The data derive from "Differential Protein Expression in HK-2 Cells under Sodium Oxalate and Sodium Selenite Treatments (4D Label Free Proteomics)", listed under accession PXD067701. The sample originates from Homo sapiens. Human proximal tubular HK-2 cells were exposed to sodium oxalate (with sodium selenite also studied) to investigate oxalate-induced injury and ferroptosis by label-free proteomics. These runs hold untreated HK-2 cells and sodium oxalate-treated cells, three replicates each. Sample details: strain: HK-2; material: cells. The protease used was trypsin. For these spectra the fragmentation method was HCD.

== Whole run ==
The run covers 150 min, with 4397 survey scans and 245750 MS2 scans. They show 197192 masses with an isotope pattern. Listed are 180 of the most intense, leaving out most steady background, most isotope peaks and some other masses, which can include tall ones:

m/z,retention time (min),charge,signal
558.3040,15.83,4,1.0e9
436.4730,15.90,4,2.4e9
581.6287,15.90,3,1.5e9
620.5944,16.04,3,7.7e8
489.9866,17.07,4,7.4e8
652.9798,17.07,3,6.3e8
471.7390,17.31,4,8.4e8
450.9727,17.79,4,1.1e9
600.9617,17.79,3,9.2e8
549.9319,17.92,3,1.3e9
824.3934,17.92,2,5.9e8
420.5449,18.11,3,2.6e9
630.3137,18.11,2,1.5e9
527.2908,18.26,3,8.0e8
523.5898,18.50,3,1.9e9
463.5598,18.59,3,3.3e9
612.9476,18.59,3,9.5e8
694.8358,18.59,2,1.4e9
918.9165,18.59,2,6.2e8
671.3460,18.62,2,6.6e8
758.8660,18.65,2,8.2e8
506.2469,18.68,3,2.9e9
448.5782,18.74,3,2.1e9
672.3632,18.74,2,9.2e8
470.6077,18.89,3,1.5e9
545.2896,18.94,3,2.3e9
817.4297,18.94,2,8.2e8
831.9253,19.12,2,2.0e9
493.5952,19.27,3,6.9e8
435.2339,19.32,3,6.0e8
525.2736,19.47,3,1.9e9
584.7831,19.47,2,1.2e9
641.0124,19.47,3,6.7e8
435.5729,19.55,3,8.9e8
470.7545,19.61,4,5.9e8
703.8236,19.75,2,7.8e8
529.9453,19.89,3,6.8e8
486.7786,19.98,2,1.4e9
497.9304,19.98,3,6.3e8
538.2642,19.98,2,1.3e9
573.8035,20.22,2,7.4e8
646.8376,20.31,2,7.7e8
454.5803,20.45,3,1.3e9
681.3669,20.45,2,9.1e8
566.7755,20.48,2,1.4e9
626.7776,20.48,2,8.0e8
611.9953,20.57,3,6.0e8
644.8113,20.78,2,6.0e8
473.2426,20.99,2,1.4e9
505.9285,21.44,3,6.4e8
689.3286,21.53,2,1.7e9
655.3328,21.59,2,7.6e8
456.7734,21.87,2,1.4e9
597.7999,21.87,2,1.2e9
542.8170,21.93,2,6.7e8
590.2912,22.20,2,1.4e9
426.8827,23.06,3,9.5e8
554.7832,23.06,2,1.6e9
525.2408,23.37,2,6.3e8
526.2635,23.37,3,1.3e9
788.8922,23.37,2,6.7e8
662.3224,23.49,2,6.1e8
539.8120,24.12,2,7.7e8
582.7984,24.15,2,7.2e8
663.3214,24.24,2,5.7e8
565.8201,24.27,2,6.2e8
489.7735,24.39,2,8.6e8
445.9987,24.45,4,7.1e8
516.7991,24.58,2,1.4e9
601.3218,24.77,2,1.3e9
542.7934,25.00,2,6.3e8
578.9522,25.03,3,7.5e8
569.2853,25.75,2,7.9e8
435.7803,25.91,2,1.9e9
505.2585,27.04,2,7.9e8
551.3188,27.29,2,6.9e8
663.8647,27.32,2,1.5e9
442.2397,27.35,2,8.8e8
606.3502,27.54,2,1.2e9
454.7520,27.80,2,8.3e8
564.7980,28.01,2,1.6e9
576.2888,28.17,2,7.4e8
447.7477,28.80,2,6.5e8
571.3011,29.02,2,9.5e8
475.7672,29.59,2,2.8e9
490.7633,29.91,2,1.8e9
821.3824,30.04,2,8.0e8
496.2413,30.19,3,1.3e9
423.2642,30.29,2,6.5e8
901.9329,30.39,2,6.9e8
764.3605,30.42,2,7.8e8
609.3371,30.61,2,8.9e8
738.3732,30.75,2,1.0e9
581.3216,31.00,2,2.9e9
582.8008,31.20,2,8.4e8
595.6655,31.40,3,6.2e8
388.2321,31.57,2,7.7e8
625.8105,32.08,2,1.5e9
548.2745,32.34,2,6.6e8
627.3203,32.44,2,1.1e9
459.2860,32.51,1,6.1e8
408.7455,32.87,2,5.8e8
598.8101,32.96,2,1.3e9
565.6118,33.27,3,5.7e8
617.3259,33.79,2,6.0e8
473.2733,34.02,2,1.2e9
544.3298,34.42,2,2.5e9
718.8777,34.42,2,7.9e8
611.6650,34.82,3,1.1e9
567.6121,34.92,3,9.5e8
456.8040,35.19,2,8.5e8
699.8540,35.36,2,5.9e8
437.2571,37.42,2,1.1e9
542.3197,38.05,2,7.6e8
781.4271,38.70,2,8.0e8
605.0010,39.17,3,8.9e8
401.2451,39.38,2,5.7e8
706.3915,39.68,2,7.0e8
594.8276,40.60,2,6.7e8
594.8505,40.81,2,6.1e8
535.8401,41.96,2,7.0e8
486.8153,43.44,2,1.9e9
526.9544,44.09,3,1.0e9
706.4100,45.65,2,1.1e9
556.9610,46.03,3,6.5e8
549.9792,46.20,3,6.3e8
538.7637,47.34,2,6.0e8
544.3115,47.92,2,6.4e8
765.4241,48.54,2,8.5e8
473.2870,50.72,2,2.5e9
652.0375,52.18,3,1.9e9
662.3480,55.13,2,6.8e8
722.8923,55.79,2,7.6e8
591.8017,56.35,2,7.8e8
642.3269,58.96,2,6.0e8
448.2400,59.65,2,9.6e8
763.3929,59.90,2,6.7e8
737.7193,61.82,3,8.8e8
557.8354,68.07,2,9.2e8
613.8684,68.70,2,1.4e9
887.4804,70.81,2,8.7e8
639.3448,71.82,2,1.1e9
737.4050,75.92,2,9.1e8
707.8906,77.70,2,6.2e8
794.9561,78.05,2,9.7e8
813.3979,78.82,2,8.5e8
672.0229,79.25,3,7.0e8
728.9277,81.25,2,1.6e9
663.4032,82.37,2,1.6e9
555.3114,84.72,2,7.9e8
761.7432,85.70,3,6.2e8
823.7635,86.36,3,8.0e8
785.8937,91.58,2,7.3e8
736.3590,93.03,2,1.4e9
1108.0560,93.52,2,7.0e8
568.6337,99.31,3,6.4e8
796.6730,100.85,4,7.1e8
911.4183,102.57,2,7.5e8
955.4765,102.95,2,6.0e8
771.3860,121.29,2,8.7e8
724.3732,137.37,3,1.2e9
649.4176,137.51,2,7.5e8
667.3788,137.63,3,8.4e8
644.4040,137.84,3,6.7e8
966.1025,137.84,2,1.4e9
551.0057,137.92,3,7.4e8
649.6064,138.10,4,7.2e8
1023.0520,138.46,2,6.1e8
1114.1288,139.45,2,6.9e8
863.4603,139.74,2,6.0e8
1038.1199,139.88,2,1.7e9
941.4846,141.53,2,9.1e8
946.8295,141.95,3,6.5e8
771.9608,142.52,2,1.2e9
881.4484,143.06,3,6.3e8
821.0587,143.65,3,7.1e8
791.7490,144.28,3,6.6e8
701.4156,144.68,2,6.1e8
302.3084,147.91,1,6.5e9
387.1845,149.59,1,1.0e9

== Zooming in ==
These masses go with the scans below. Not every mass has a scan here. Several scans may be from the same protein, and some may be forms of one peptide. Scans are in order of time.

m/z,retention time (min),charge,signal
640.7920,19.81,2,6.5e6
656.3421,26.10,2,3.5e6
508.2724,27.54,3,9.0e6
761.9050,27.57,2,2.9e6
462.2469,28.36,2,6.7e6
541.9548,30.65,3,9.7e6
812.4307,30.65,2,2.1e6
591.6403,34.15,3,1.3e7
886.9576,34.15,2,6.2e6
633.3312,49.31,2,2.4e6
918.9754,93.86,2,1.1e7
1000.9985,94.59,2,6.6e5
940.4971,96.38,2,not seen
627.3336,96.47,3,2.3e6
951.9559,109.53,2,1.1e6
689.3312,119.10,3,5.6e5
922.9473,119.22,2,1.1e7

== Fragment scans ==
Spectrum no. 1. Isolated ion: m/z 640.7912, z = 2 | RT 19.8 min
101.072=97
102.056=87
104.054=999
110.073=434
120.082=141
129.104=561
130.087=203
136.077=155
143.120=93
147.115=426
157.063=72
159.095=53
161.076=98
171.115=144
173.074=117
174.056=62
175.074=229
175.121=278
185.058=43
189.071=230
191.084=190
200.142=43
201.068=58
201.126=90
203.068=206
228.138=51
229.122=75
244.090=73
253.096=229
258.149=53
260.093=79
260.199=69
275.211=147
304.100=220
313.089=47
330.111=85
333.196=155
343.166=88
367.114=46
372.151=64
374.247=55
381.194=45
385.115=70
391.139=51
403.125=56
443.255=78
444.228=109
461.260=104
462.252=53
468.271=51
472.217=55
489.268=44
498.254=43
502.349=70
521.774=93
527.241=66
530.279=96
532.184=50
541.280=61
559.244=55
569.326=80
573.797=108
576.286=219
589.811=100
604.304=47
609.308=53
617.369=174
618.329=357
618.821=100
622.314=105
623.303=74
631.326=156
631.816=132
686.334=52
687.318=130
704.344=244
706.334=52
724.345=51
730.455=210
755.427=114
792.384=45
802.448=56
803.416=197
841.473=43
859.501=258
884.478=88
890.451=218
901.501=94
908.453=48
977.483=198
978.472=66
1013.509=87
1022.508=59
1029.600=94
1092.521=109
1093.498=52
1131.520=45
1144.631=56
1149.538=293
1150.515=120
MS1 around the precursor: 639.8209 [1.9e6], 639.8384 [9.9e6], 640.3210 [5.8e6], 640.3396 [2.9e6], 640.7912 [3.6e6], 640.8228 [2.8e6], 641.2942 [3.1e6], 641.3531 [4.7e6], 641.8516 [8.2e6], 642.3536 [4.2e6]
Fragment ions: y1 +K 147.115 | y2 +W 333.196 | y3 +Q 461.260 | y4 +D 576.286 | y5 +Q 704.344 | y6 +V 803.416 | y7 +S 890.451 | y8 +S 977.483 | y9 +D 1092.521 | y10 +G 1149.538 | b2 +MG 189.071 | b3 +D 304.100 | b4 +S 391.139 | y1-18 129.104 | y1-17 130.087 | y3-17 444.228 | y5-18 686.334 | y5-17 687.318 | y10-18 1131.520 | a2 161.076 | int GDS 260.093 | int VQD 343.166 | imm. Q 101.072 | imm. M 104.054 | imm. W 159.095
Putative IDs:
1. MGDSSVQDQWK (99%)
Source protein: Tyrosine-protein phosphatase non-receptor type 1 (PTPN1, P18031)

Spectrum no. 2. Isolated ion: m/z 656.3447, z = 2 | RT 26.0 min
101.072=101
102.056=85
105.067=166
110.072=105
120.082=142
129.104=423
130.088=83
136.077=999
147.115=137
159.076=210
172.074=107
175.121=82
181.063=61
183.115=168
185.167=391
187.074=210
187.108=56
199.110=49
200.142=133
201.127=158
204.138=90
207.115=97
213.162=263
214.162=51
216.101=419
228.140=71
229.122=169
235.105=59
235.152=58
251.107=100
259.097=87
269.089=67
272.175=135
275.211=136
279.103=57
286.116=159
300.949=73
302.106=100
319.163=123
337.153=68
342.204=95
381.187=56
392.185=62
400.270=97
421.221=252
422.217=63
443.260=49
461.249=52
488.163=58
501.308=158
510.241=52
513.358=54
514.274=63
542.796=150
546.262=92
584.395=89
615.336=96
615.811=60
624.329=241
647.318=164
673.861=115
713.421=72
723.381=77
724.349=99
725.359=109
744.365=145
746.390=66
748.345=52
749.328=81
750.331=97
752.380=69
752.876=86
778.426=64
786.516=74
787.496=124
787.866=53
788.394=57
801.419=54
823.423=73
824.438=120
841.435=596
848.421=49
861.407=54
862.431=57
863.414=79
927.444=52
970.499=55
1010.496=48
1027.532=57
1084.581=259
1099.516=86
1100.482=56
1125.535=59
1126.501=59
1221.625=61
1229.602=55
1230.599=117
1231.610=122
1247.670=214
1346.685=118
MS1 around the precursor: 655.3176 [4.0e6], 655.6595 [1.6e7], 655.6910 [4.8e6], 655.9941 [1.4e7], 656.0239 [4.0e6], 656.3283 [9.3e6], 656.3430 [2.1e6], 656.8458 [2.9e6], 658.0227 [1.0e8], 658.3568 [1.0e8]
Fragment ions: y1 +K 147.115 | y3 +QW 461.249 | y5 +AD 647.318 | y6 +P 744.365 | y7 +P 841.435 | y7^2+ 421.221 | y9 +EE 1099.516 | b2 +LV 213.162 | b3 +E 342.204 | y1-18 129.104 | y1-17 130.088 | y7-18 823.423 | a2 185.167 | imm. Q 101.072 | imm. E 102.056
Putative IDs:
1. LVEEPPADQWK (99%)
Source protein: NADH dehydrogenase [ubiquinone] 1 alpha subcomplex subunit 5 (NDUFA5, Q16718)

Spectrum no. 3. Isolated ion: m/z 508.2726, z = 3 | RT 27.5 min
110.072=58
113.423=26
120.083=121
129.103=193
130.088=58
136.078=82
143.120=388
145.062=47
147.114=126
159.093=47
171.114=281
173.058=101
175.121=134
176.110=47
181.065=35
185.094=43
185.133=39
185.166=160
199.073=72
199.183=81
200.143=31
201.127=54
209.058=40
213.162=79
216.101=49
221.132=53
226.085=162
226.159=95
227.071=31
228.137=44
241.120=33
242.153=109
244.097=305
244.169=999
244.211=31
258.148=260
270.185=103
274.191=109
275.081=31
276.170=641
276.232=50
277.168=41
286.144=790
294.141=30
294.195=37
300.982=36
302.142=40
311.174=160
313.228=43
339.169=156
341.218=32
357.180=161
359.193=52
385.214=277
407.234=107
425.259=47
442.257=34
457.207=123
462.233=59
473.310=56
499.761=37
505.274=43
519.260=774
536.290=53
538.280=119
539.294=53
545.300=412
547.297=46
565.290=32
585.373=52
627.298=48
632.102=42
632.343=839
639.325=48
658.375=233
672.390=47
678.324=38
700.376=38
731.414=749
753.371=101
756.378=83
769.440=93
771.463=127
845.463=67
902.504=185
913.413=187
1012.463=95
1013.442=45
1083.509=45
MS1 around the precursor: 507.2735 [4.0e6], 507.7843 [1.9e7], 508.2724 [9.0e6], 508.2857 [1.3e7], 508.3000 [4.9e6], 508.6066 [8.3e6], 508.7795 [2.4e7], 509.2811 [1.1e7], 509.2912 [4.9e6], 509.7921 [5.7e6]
Fragment ions: y1 +R 175.121 | y4 +PHE 538.280 | y5 +T 639.325 | y6 +N 753.371 | y7 +C(+57.02) 913.413 | y7^2+ 457.207 | y8 +V 1012.463 | y9 +A 1083.509 | y11^2+ +GL 627.298 | b2 +GL 171.114 | b3 +V 270.185 | a2 143.120 | imm. H 110.072
Putative IDs:
1. GLVGLAVC(+57.02)NTPHER (90%)
Source protein: NADH dehydrogenase [ubiquinone] 1 alpha subcomplex subunit 5 (NDUFA5, Q16718)

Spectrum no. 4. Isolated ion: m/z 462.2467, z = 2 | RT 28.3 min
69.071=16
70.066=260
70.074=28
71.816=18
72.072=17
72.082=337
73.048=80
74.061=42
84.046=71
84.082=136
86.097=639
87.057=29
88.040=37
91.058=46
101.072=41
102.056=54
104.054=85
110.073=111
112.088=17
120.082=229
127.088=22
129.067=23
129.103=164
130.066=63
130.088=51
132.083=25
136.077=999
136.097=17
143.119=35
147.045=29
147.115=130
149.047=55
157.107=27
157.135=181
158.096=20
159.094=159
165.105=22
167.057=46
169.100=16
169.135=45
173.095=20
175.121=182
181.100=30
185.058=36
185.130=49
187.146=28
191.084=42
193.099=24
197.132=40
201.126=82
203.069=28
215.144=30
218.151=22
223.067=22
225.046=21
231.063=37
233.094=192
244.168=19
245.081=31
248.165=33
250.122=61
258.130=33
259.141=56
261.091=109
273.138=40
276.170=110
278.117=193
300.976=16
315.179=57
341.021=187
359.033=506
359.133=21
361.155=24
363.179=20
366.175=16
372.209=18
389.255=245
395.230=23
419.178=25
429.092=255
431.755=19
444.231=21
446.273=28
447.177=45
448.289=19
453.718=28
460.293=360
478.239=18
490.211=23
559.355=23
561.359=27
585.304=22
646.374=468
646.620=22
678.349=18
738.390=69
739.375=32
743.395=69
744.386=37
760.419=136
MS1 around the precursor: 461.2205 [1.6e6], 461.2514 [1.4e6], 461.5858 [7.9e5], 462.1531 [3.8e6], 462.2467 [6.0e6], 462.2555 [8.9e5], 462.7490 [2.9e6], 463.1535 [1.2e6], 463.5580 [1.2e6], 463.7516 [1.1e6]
Fragment ions: y1 +R 175.121 | y2 +T 276.170 | y3 +I 389.255 | y4 +A 460.293 | y5 +W 646.374 | y6 +N 760.419 | b2 +YN 278.117 | y1-17 158.096 | y2-17 259.141 | y5-17^2+ 315.179 | y6-17 743.395 | b2-17 261.091 | a2 250.122 | int AI-28 157.135 | int AI 185.130 | imm. T 74.061 | imm. L/I 86.097 | imm. N 87.057 | imm. R-17 112.088 | imm. Y 136.077 | imm. W 159.094
Putative IDs:
1. YNWAITR (99%)
Source protein: Small ribosomal subunit protein mS26 (MRPS26, Q9BYN8)

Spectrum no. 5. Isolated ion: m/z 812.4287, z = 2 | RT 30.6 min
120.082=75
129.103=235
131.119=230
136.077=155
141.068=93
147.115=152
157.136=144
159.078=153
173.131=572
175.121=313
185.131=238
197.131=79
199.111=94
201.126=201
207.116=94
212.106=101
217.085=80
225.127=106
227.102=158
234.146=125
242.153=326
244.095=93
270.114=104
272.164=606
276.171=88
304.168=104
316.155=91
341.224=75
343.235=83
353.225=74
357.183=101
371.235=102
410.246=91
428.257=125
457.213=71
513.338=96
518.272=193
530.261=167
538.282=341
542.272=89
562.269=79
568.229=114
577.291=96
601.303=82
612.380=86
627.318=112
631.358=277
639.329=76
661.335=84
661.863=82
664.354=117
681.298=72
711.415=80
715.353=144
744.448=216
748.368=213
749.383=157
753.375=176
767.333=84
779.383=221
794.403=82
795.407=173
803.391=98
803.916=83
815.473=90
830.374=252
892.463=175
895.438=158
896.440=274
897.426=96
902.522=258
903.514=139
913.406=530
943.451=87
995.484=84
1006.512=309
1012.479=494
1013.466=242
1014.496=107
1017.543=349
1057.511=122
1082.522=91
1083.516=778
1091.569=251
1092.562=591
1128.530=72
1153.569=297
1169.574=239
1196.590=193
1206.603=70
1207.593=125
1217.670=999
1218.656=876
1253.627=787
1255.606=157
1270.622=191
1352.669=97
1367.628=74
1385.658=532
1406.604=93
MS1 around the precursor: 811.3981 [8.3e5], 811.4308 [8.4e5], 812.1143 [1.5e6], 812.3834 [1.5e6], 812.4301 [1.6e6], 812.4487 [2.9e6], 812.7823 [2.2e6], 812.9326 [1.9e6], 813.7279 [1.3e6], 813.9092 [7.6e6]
Compared with scan 3, this peptide measures about 101.05 Da heavier. Shared peaks include scan 3's y1, y4, y5, y6, y7, y8 and y9. Shifted by that mass: that scan's b2 to 272.164 (b3 here), b3 to 371.235 (b4 here).
Fragment ions: y1 +R 175.121 | y2 +E 304.168 | y4 +PH 538.282 | y5 +T 639.329 | y6 +N 753.375 | y7 +C(+57.02) 913.406 | y8 +V 1012.479 | y9 +A 1083.516 | y10 +L 1196.590 | y11 +G 1253.627 | y11^2+ 627.318 | b2 +TG 159.078 | b3 +L 272.164 | b4 +V 371.235 | b5 +G 428.257 | b7 +LA 612.380 | b2-18 141.068 | b4-18 353.225 | b5-18 410.246 | precursor-17^2+ 803.916 | int GLA 242.153 | int VGLA 341.224
Putative IDs:
1. TGLVGLAVC(+57.02)NTPHER (99%)
Source protein: NADH dehydrogenase [ubiquinone] 1 alpha subcomplex subunit 5 (NDUFA5, Q16718)

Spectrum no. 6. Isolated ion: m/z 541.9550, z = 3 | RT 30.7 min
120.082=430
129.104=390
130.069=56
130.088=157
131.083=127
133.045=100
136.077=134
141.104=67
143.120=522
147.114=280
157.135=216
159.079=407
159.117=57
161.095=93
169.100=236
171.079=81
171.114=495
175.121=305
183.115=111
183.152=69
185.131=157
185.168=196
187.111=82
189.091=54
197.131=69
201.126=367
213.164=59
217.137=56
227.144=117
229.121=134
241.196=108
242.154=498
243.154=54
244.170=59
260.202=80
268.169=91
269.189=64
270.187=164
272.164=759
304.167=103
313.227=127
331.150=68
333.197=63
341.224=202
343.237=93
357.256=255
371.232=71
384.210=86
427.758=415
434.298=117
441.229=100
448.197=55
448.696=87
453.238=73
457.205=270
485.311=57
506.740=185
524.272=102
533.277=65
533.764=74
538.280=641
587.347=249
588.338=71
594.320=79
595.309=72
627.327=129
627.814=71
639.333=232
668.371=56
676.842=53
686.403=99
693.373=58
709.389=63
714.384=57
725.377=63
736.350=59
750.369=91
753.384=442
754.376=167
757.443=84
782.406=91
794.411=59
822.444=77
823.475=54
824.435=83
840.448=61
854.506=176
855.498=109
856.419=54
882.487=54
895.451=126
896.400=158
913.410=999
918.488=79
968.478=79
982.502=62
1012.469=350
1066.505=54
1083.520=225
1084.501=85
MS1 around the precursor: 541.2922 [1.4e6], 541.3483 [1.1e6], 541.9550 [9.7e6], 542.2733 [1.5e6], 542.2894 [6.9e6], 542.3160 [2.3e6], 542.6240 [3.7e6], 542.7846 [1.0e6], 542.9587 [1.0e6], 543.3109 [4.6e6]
Same neutral mass as scan 5, at another charge and at about the same time. Recurring here: scan 5's y1, y2, y4, y5, y7, y8, y9 and y11^2+.
Fragment ions: y1 +R 175.121 | y2 +E 304.167 | y3 +H 441.229 | y4 +P 538.280 | y5 +T 639.333 | y7 +C(+57.02)N 913.410 | y7^2+ 457.205 | y8 +V 1012.469 | y8^2+ 506.740 | y9 +A 1083.520 | y11^2+ +GL 627.327 | y12^2+ +V 676.842 | b2 +TG 159.079 | b3 +L 272.164 | b4 +V 371.232 | b14^2+ 725.377 | y6-17 736.350 | y7-18^2+ 448.197 | y7-17^2+ 448.696 | y9-17 1066.505 | y14-17^2+ 753.384 | b10-17 968.478 | a2 131.083 | a3 244.170 | a4 343.237 | int GLA 242.154 | int GLV 270.187 | int AVC(+57.02) 331.150 | int VGLA 341.224 | imm. C(cam) 133.045
Putative IDs:
1. TGLVGLAVC(+57.02)NTPHER (99%)
Source protein: NADH dehydrogenase [ubiquinone] 1 alpha subcomplex subunit 5 (NDUFA5, Q16718)

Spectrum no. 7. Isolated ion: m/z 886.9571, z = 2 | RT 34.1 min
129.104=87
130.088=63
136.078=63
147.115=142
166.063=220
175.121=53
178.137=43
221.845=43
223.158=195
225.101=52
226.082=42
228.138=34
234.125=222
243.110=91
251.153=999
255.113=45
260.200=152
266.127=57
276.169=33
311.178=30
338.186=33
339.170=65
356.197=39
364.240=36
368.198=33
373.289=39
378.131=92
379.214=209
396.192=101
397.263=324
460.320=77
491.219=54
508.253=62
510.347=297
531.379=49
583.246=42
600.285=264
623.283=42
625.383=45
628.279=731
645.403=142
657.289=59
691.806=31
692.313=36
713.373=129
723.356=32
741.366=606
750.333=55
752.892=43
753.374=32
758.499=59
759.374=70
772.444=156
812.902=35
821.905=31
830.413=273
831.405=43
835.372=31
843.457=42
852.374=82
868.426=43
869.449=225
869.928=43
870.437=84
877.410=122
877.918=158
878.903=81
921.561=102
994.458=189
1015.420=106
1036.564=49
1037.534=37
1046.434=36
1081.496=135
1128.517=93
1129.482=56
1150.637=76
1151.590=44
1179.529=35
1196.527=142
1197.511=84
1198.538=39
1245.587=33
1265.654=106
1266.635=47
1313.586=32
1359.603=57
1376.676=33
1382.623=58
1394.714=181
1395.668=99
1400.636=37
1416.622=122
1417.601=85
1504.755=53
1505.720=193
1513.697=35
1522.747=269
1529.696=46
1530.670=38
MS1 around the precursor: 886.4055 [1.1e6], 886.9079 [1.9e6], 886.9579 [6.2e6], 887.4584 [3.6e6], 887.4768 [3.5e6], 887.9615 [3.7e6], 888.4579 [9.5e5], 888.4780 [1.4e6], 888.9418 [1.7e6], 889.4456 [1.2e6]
Fragment ions: y1 +K 147.115 | y2 +I 260.200 | y3 +L 373.289 | y4 +S 460.320 | y6 +NA 645.403 | y7 +I 758.499 | y8 +Y 921.561 | y9 +D 1036.564 | y10 +N 1150.637 | y11 +D 1265.654 | y12 +E 1394.714 | y13 +Q 1522.747 | y14^2+ +H 830.413 | b2 +LH 251.153 | b3 +Q 379.214 | b4 +E 508.253 | b5 +D 623.283 | b7 +ND 852.374 | b8 +Y 1015.420 | b9 +I 1128.517 | b11 +NA 1313.586 | b11^2+ 657.289 | b12 +S 1400.636 | b13 +L 1513.697 | y1-18 129.104 | y1-17 130.088 | y12-18 1376.676 | y13-18 1504.755 | y13-17 1505.720 | y13-17^2+ 753.374 | y14-17^2+ 821.905 | b4-17 491.219 | b12-18 1382.623 | b12-18^2+ 691.806 | b12-17^2+ 692.313 | a2 223.158 | imm. Y 136.078
Putative IDs:
1. LHQEDNDYINASLIK (99%)
Source protein: Tyrosine-protein phosphatase non-receptor type 1 (PTPN1, P18031)

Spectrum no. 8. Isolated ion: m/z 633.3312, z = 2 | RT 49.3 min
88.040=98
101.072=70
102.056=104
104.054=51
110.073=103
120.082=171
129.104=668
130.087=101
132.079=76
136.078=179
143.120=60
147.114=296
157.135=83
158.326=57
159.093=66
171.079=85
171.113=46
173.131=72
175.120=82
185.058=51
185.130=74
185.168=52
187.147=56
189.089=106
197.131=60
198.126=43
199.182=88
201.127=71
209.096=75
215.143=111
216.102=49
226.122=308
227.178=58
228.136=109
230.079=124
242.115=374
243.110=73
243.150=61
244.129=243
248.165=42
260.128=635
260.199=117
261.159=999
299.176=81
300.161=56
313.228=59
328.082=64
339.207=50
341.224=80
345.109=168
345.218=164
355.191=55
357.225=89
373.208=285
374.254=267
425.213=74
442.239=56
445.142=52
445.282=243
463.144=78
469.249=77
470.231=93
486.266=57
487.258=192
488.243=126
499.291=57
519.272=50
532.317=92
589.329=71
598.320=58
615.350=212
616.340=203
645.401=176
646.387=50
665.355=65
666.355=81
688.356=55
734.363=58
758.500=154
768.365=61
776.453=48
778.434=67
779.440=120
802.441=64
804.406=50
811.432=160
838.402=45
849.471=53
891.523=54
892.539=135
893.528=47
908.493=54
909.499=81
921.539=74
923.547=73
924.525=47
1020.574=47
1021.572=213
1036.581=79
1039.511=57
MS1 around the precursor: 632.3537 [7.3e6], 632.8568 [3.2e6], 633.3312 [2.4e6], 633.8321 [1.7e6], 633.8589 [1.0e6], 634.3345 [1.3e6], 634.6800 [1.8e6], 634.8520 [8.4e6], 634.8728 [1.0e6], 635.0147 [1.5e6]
Against scan 7, the neutral mass is about 507.25 Da lighter. Shared peaks include scan 7's y1, y2, y6 and y9.
Fragment ions: y1 +K 147.114 | y2 +I 260.199 | y6 645.401 | y8 +YI 921.539 | y9 +D 1036.581 | b2 +DN 230.079 | b3 +D 345.109 | y1-18 129.104 | y1-17 130.087 | b3-17 328.082 | a1 88.040 | imm. Y 136.078
Putative IDs:
1. DNDYINASLIK (70%)
Source protein: Tyrosine-protein phosphatase non-receptor type 1 (PTPN1, P18031), if the peptide is right

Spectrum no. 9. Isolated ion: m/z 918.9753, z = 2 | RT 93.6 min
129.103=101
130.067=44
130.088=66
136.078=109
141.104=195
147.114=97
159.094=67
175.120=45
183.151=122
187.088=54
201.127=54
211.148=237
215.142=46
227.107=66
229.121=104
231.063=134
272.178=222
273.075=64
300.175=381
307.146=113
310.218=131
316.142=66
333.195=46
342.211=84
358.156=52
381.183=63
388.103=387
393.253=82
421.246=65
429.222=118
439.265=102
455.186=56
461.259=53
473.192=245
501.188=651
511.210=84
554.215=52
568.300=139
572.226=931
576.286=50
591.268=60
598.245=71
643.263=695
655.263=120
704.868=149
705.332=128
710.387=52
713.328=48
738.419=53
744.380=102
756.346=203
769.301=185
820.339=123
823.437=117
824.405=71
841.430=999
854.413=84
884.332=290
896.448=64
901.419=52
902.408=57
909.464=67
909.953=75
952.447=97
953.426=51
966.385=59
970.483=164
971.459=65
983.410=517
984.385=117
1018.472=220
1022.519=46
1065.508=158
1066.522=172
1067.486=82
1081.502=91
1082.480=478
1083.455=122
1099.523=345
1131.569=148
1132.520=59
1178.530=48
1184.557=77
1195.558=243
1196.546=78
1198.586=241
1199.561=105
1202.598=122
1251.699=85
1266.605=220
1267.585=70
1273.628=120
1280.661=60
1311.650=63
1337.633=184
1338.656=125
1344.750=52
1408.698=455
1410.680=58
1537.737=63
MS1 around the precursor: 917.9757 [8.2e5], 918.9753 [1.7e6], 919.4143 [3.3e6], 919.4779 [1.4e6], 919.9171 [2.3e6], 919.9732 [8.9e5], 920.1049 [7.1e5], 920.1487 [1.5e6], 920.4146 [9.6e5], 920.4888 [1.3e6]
Relative to scan 2, this peptide measures about 525.26 Da heavier. Shared peaks include that scan's y1, y3, y6, y7 and y9. Moved by the same mass: that scan's b2 to 738.419 (b6 here).
Fragment ions: y1 +K 147.114 | y2 +W 333.195 | y3 +Q 461.259 | y4 +D 576.286 | y6 +PA 744.380 | y7 +P 841.430 | y8 +E 970.483 | y9 +E 1099.523 | y10 +V 1198.586 | y11 +L 1311.650 | y12 +P 1408.698 | y12^2+ 704.868 | y13 +E 1537.737 | b2 +LW 300.175 | b3 +E 429.222 | b6 +PLV 738.419 | y1-18 129.103 | y1-17 130.088 | y7-17 824.405 | y8-18 952.447 | y8-17 953.426 | y9-18 1081.502 | y9-17 1082.480 | a2 272.178 | precursor-18^2+ 909.953 | int PLV 310.218 | int PPAD 381.183 | int PLVEE 568.300 | imm. W 159.094
Putative IDs:
1. LWEPLVEEPPADQWK (99%)
Source protein: NADH dehydrogenase [ubiquinone] 1 alpha subcomplex subunit 5 (NDUFA5, Q16718)

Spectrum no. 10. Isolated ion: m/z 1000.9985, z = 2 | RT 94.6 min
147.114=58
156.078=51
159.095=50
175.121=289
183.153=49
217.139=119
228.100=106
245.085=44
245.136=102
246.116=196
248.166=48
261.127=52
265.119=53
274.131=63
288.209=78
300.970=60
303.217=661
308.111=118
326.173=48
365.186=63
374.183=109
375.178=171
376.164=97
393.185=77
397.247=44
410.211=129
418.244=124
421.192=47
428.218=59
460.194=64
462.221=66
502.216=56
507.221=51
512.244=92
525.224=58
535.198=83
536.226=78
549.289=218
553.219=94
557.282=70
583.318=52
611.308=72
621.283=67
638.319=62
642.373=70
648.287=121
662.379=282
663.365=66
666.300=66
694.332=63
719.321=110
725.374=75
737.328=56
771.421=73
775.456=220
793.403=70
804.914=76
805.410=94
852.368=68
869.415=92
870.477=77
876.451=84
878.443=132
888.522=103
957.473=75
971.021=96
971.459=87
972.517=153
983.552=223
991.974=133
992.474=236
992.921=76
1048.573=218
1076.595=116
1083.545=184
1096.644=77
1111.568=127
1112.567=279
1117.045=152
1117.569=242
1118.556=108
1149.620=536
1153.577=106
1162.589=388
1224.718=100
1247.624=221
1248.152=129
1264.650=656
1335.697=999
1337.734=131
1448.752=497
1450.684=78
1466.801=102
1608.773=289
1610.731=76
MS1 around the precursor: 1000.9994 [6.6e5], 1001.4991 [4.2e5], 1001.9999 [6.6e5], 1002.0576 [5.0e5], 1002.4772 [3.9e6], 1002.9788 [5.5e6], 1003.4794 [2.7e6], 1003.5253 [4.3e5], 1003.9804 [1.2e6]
Fragment ions: y1 +R 175.121 | y2 +K 303.217 | y3 +D 418.244 | y4 +M 549.289 | y5 +L 662.379 | y6 +L 775.456 | y7 +L 888.522 | y8 +C(+57.02) 1048.573 | y9 +T 1149.620 | y10 +D 1264.650 | y11 +A 1335.697 | y12 +L 1448.752 | y13 +C(+57.02) 1608.773 | y13^2+ 804.914 | y14^2+ +F 878.443 | y16^2+ +GT 957.473 | b4 393.185 | b5 +C(+57.02) 553.219 | b6 +L 666.300 | b7 +A 737.328 | b8 +D 852.368 | y10-17 1247.624 | y14-18^2+ 869.415 | b3-18 228.100 | b5-18 535.198 | b6-18 648.287 | b7-18 719.321 | a4 365.186 | precursor-18^2+ 991.974 | precursor-17^2+ 992.474 | int LM-28 217.139 | int LM 245.136 | int FC(+57.02) 308.111 | int FC(+57.02)L 421.192 | y13^2+ 13C 805.410
Putative IDs:
1. SGTFC(+57.02)LADTC(+57.02)LLLMDKR (99%)
Source protein: Tyrosine-protein phosphatase non-receptor type 1 (PTPN1, P18031)

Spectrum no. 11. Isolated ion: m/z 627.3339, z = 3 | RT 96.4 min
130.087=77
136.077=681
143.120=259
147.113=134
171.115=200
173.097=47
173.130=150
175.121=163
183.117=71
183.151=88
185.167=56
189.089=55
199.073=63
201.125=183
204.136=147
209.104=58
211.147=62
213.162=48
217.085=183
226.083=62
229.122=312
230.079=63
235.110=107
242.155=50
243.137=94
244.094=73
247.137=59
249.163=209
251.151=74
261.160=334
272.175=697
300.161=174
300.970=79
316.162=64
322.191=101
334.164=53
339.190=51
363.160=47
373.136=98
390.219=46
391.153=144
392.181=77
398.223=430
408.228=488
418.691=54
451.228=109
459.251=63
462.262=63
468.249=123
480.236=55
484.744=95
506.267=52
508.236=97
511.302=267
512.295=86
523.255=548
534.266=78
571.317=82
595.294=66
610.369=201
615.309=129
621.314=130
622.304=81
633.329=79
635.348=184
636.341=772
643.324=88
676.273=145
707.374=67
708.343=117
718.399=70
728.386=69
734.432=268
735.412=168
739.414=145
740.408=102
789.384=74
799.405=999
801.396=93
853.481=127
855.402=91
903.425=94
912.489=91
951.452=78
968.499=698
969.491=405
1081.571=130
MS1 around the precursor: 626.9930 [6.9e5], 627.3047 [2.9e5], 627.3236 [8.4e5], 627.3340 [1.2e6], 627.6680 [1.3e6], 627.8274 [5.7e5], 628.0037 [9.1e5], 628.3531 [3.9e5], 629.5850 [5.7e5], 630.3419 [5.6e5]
Fragment ions: y1 +K 147.113 | y2 +G 204.136 | y4 +FG 408.228 | y5 +D 523.255 | y6 +I 636.341 | y7 +Y 799.405 | y8 +L 912.489 | b2 +IF 261.160 | b3 +H 398.223 | b4 +I 511.302 | b5 +V 610.369 | b6 +E 739.414 | b8 +ND 968.499 | b8^2+ 484.744 | b9 +L 1081.571 | y1-17 130.087 | y4-18 390.219 | b8-17 951.452 | b13-18^2+ 801.396 | precursor-18^3+ 621.314 | int IV-28 185.167 | int VE-28 201.125 | int IV 213.162 | int EN-18 226.083 | int VE 229.122 | int ND 230.079 | int EN 244.094 | int HI 251.151 | imm. Y 136.077
Putative IDs:
1. IFHIVENDLYIDFGGK (99%)
Source protein: Small ribosomal subunit protein bS1m (MRPS28, Q9Y2Q9)

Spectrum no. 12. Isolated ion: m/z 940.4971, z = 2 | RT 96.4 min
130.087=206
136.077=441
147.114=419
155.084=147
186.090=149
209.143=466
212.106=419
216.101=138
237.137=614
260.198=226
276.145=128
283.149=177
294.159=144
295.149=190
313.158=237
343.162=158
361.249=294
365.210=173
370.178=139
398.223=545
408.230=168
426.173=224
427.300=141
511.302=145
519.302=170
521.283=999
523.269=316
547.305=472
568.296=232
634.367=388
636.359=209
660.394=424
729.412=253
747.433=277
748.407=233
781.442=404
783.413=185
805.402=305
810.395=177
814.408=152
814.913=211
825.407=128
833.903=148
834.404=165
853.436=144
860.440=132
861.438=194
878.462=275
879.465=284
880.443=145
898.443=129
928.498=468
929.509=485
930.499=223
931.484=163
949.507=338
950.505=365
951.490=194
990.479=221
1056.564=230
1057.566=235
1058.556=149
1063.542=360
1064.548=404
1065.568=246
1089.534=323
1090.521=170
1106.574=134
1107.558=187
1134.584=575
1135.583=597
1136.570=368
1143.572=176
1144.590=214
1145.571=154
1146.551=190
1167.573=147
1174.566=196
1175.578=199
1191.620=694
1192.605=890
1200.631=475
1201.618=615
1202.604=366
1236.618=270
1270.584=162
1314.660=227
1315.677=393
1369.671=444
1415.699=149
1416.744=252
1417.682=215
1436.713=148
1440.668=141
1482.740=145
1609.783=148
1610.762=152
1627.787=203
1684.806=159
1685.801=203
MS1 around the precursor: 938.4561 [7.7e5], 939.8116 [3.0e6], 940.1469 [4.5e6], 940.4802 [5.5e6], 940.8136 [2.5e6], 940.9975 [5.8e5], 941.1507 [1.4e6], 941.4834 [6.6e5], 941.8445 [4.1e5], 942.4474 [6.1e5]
Same neutral mass as scan 11, in a different charge state and at about the same time. Recurring here: that scan's b3, b4, y1 and y4.
Fragment ions: y1 +K 147.114 | y4 +FGG 408.230 | y11 1270.584 | y12 +V 1369.671 | y13 +I 1482.740 | b3 +IFH 398.223 | b4 +I 511.302 | b13^2+ 810.395 | y1-17 130.087 | b9-18 1063.542 | b9-17 1064.548 | precursor-18^2+ 931.484 | imm. Y 136.077
Putative IDs:
1. IFHIVENDLYIDFGGK (90%)
Source protein: Small ribosomal subunit protein bS1m (MRPS28, Q9Y2Q9)
Probable co-eluting peptide: HVGPGVLSMANAGPNTNGSQFFIC(+57.02)TIK (3+, m/z 939.81): b2 237.137 | y2 260.198 | b3 294.159 | b9 878.462 | y7 928.498 | y8 1056.564 | y11 1314.660 | y12 1415.699

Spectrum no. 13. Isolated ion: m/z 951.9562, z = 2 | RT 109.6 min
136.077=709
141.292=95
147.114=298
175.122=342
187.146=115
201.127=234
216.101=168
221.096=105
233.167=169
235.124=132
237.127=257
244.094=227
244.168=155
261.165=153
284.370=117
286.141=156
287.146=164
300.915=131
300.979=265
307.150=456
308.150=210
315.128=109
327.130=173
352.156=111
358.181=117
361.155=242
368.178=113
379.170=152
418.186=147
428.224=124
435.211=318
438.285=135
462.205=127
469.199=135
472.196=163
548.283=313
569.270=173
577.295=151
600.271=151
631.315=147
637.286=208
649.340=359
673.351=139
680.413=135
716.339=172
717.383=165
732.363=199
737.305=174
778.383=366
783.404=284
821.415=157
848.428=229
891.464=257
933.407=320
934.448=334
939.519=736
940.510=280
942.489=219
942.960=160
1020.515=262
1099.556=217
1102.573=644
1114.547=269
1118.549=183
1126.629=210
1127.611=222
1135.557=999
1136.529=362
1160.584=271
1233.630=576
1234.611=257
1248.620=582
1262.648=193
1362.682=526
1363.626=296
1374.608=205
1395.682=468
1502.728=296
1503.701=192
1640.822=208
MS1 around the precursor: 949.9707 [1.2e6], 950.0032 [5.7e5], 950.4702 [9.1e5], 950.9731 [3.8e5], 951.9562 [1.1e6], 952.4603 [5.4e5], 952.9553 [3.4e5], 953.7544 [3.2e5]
Fragment ions: y1 +K 147.114 | y3 +C(+57.02)Q 435.211 | y4 +L 548.283 | y5 +T 649.340 | y6 +E 778.383 | y7 +L 891.464 | y8 +E 1020.515 | y9 +D 1135.557 | y10 +I 1248.620 | y11 +F 1395.682 | b2 +YG 221.096 | b4 +GT 379.170 | y3-17 418.186 | y5-18 631.315 | b4-18 361.155 | precursor-18^2+ 942.960 | int GGT 216.101 | imm. Y 136.077
Putative IDs:
1. YGGTEFIDELETLC(+57.02)QK (98%)
Source protein: Serine hydroxymethyltransferase, cytosolic (SHMT1, P34896)

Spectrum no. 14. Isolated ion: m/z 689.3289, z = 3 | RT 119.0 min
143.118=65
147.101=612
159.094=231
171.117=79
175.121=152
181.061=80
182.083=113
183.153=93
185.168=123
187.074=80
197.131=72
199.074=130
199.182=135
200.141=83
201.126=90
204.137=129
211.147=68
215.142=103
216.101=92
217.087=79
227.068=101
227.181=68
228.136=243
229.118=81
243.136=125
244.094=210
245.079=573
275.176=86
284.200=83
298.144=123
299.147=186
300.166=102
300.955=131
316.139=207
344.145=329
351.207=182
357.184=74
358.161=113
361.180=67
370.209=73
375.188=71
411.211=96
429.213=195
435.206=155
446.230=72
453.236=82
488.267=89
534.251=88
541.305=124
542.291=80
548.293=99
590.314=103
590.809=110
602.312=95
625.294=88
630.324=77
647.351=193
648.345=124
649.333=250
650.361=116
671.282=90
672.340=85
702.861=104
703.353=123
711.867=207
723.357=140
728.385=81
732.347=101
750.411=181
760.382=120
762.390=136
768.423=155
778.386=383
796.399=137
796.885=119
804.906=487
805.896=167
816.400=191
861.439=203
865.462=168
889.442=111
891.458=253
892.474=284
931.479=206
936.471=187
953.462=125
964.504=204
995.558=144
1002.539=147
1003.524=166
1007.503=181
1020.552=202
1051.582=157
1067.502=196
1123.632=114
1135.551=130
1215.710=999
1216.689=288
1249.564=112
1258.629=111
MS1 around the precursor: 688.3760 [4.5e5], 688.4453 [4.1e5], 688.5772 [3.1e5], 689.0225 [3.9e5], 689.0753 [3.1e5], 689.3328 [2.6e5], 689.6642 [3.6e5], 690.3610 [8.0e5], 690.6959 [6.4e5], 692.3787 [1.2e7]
Against scan 13, this peptide measures about 163.07 Da heavier. Recurring here: that scan's y3, y4, y5, y6, y7 and y9.
Fragment ions: y2 +QK 275.176 | y3 +C(+57.02) 435.206 | y4 +L 548.293 | y5 +T 649.333 | y6 +E 778.386 | y7 +L 891.458 | y7^2+ 446.230 | y9 +DE 1135.551 | b6 671.282 | y6-18 760.382 | a2 299.147
Putative IDs:
1. YYGGTEFIDELETLC(+57.02)QK (90%)
Source protein: Serine hydroxymethyltransferase, cytosolic (SHMT1, P34896)

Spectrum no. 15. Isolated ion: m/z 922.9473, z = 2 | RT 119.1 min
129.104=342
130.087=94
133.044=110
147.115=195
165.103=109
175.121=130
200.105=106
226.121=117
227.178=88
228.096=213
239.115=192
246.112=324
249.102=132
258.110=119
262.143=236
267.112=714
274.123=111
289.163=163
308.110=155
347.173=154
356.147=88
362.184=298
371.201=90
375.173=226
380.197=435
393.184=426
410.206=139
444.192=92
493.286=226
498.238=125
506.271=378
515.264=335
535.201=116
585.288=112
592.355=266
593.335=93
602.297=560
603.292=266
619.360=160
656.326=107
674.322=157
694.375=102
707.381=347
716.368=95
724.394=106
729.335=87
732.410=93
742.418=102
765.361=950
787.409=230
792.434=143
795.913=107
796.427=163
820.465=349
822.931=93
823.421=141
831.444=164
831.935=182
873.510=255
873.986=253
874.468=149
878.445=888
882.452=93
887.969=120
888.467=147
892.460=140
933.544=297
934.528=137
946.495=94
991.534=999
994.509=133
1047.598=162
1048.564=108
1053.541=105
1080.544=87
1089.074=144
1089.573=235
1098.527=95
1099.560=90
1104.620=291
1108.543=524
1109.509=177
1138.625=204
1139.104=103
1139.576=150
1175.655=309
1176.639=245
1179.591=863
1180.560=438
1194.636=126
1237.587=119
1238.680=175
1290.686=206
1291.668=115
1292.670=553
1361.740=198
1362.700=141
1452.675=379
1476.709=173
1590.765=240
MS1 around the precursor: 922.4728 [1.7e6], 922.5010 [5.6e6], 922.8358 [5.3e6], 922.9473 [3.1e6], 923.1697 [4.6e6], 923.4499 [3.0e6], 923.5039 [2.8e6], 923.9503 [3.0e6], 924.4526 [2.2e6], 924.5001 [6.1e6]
Compared with scan 10, the neutral mass is about 156.10 Da lighter. Recurring here: scan 10's b4. Shifted by that mass: scan 10's y2 to 147.115 (y1 here), y3 to 262.143 (y2 here), y5 to 506.271 (y4 here), y6 to 619.360 (y5 here), y8 to 892.460 (y7 here).
Fragment ions: y1 +K 147.115 | y2 +D 262.143 | y4 +LM 506.271 | y5 +L 619.360 | y7 +C(+57.02)L 892.460 | y9 +DT 1108.543 | y10 +A 1179.591 | y11 +L 1292.670 | b3 +SGT 246.112 | b4 +F 393.184 | b13 1452.675 | y1-18 129.104 | y1-17 130.087 | y7-18 874.468 | b3-18 228.096 | b4-18 375.173 | b5-18 535.201 | imm. C(cam) 133.044
Putative IDs:
1. SGTFC(+57.02)LADTC(+57.02)LLLMDK (99%)
Source protein: Tyrosine-protein phosphatase non-receptor type 1 (PTPN1, P18031)

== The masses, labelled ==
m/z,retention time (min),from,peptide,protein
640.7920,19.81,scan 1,MGDSSVQDQWK,PTPN1
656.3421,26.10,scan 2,LVEEPPADQWK,NDUFA5
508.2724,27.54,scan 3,GLVGLAVC(+57.02)NTPHER,NDUFA5
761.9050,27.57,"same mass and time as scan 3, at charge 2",GLVGLAVC(+57.02)NTPHER,NDUFA5
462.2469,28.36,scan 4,YNWAITR,MRPS26
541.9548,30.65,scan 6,TGLVGLAVC(+57.02)NTPHER,NDUFA5
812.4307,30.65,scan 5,TGLVGLAVC(+57.02)NTPHER,NDUFA5
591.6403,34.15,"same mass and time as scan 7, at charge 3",LHQEDNDYINASLIK,PTPN1
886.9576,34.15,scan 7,LHQEDNDYINASLIK,PTPN1
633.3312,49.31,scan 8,DNDYINASLIK (uncertain),"PTPN1, if the peptide is right"
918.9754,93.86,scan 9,LWEPLVEEPPADQWK,NDUFA5
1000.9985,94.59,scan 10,SGTFC(+57.02)LADTC(+57.02)LLLMDKR,PTPN1
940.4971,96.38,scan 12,IFHIVENDLYIDFGGK,MRPS28
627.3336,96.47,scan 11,IFHIVENDLYIDFGGK,MRPS28
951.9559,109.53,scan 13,YGGTEFIDELETLC(+57.02)QK,SHMT1
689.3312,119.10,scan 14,YYGGTEFIDELETLC(+57.02)QK,SHMT1
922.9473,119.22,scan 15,SGTFC(+57.02)LADTC(+57.02)LLLMDK,PTPN1

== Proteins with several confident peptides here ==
- Scans 1, 7, 10 and 15: 4 peptides of Tyrosine-protein phosphatase non-receptor type 1 (PTPN1, P18031). These scans cover residues 59-73, 222-238 and 282-292 of its 435 residues. Scan 8 may belong here too.
- Scans 2, 3, 5, 6 and 9: 4 peptides of NADH dehydrogenase [ubiquinone] 1 alpha subcomplex subunit 5 (NDUFA5, Q16718). These scans cover residues 9-23 and 99-113 of its 116 residues.
- Scans 13 and 14: 2 peptides of Serine hydroxymethyltransferase, cytosolic (SHMT1, P34896). These scans cover residues 82-98 of its 483 residues.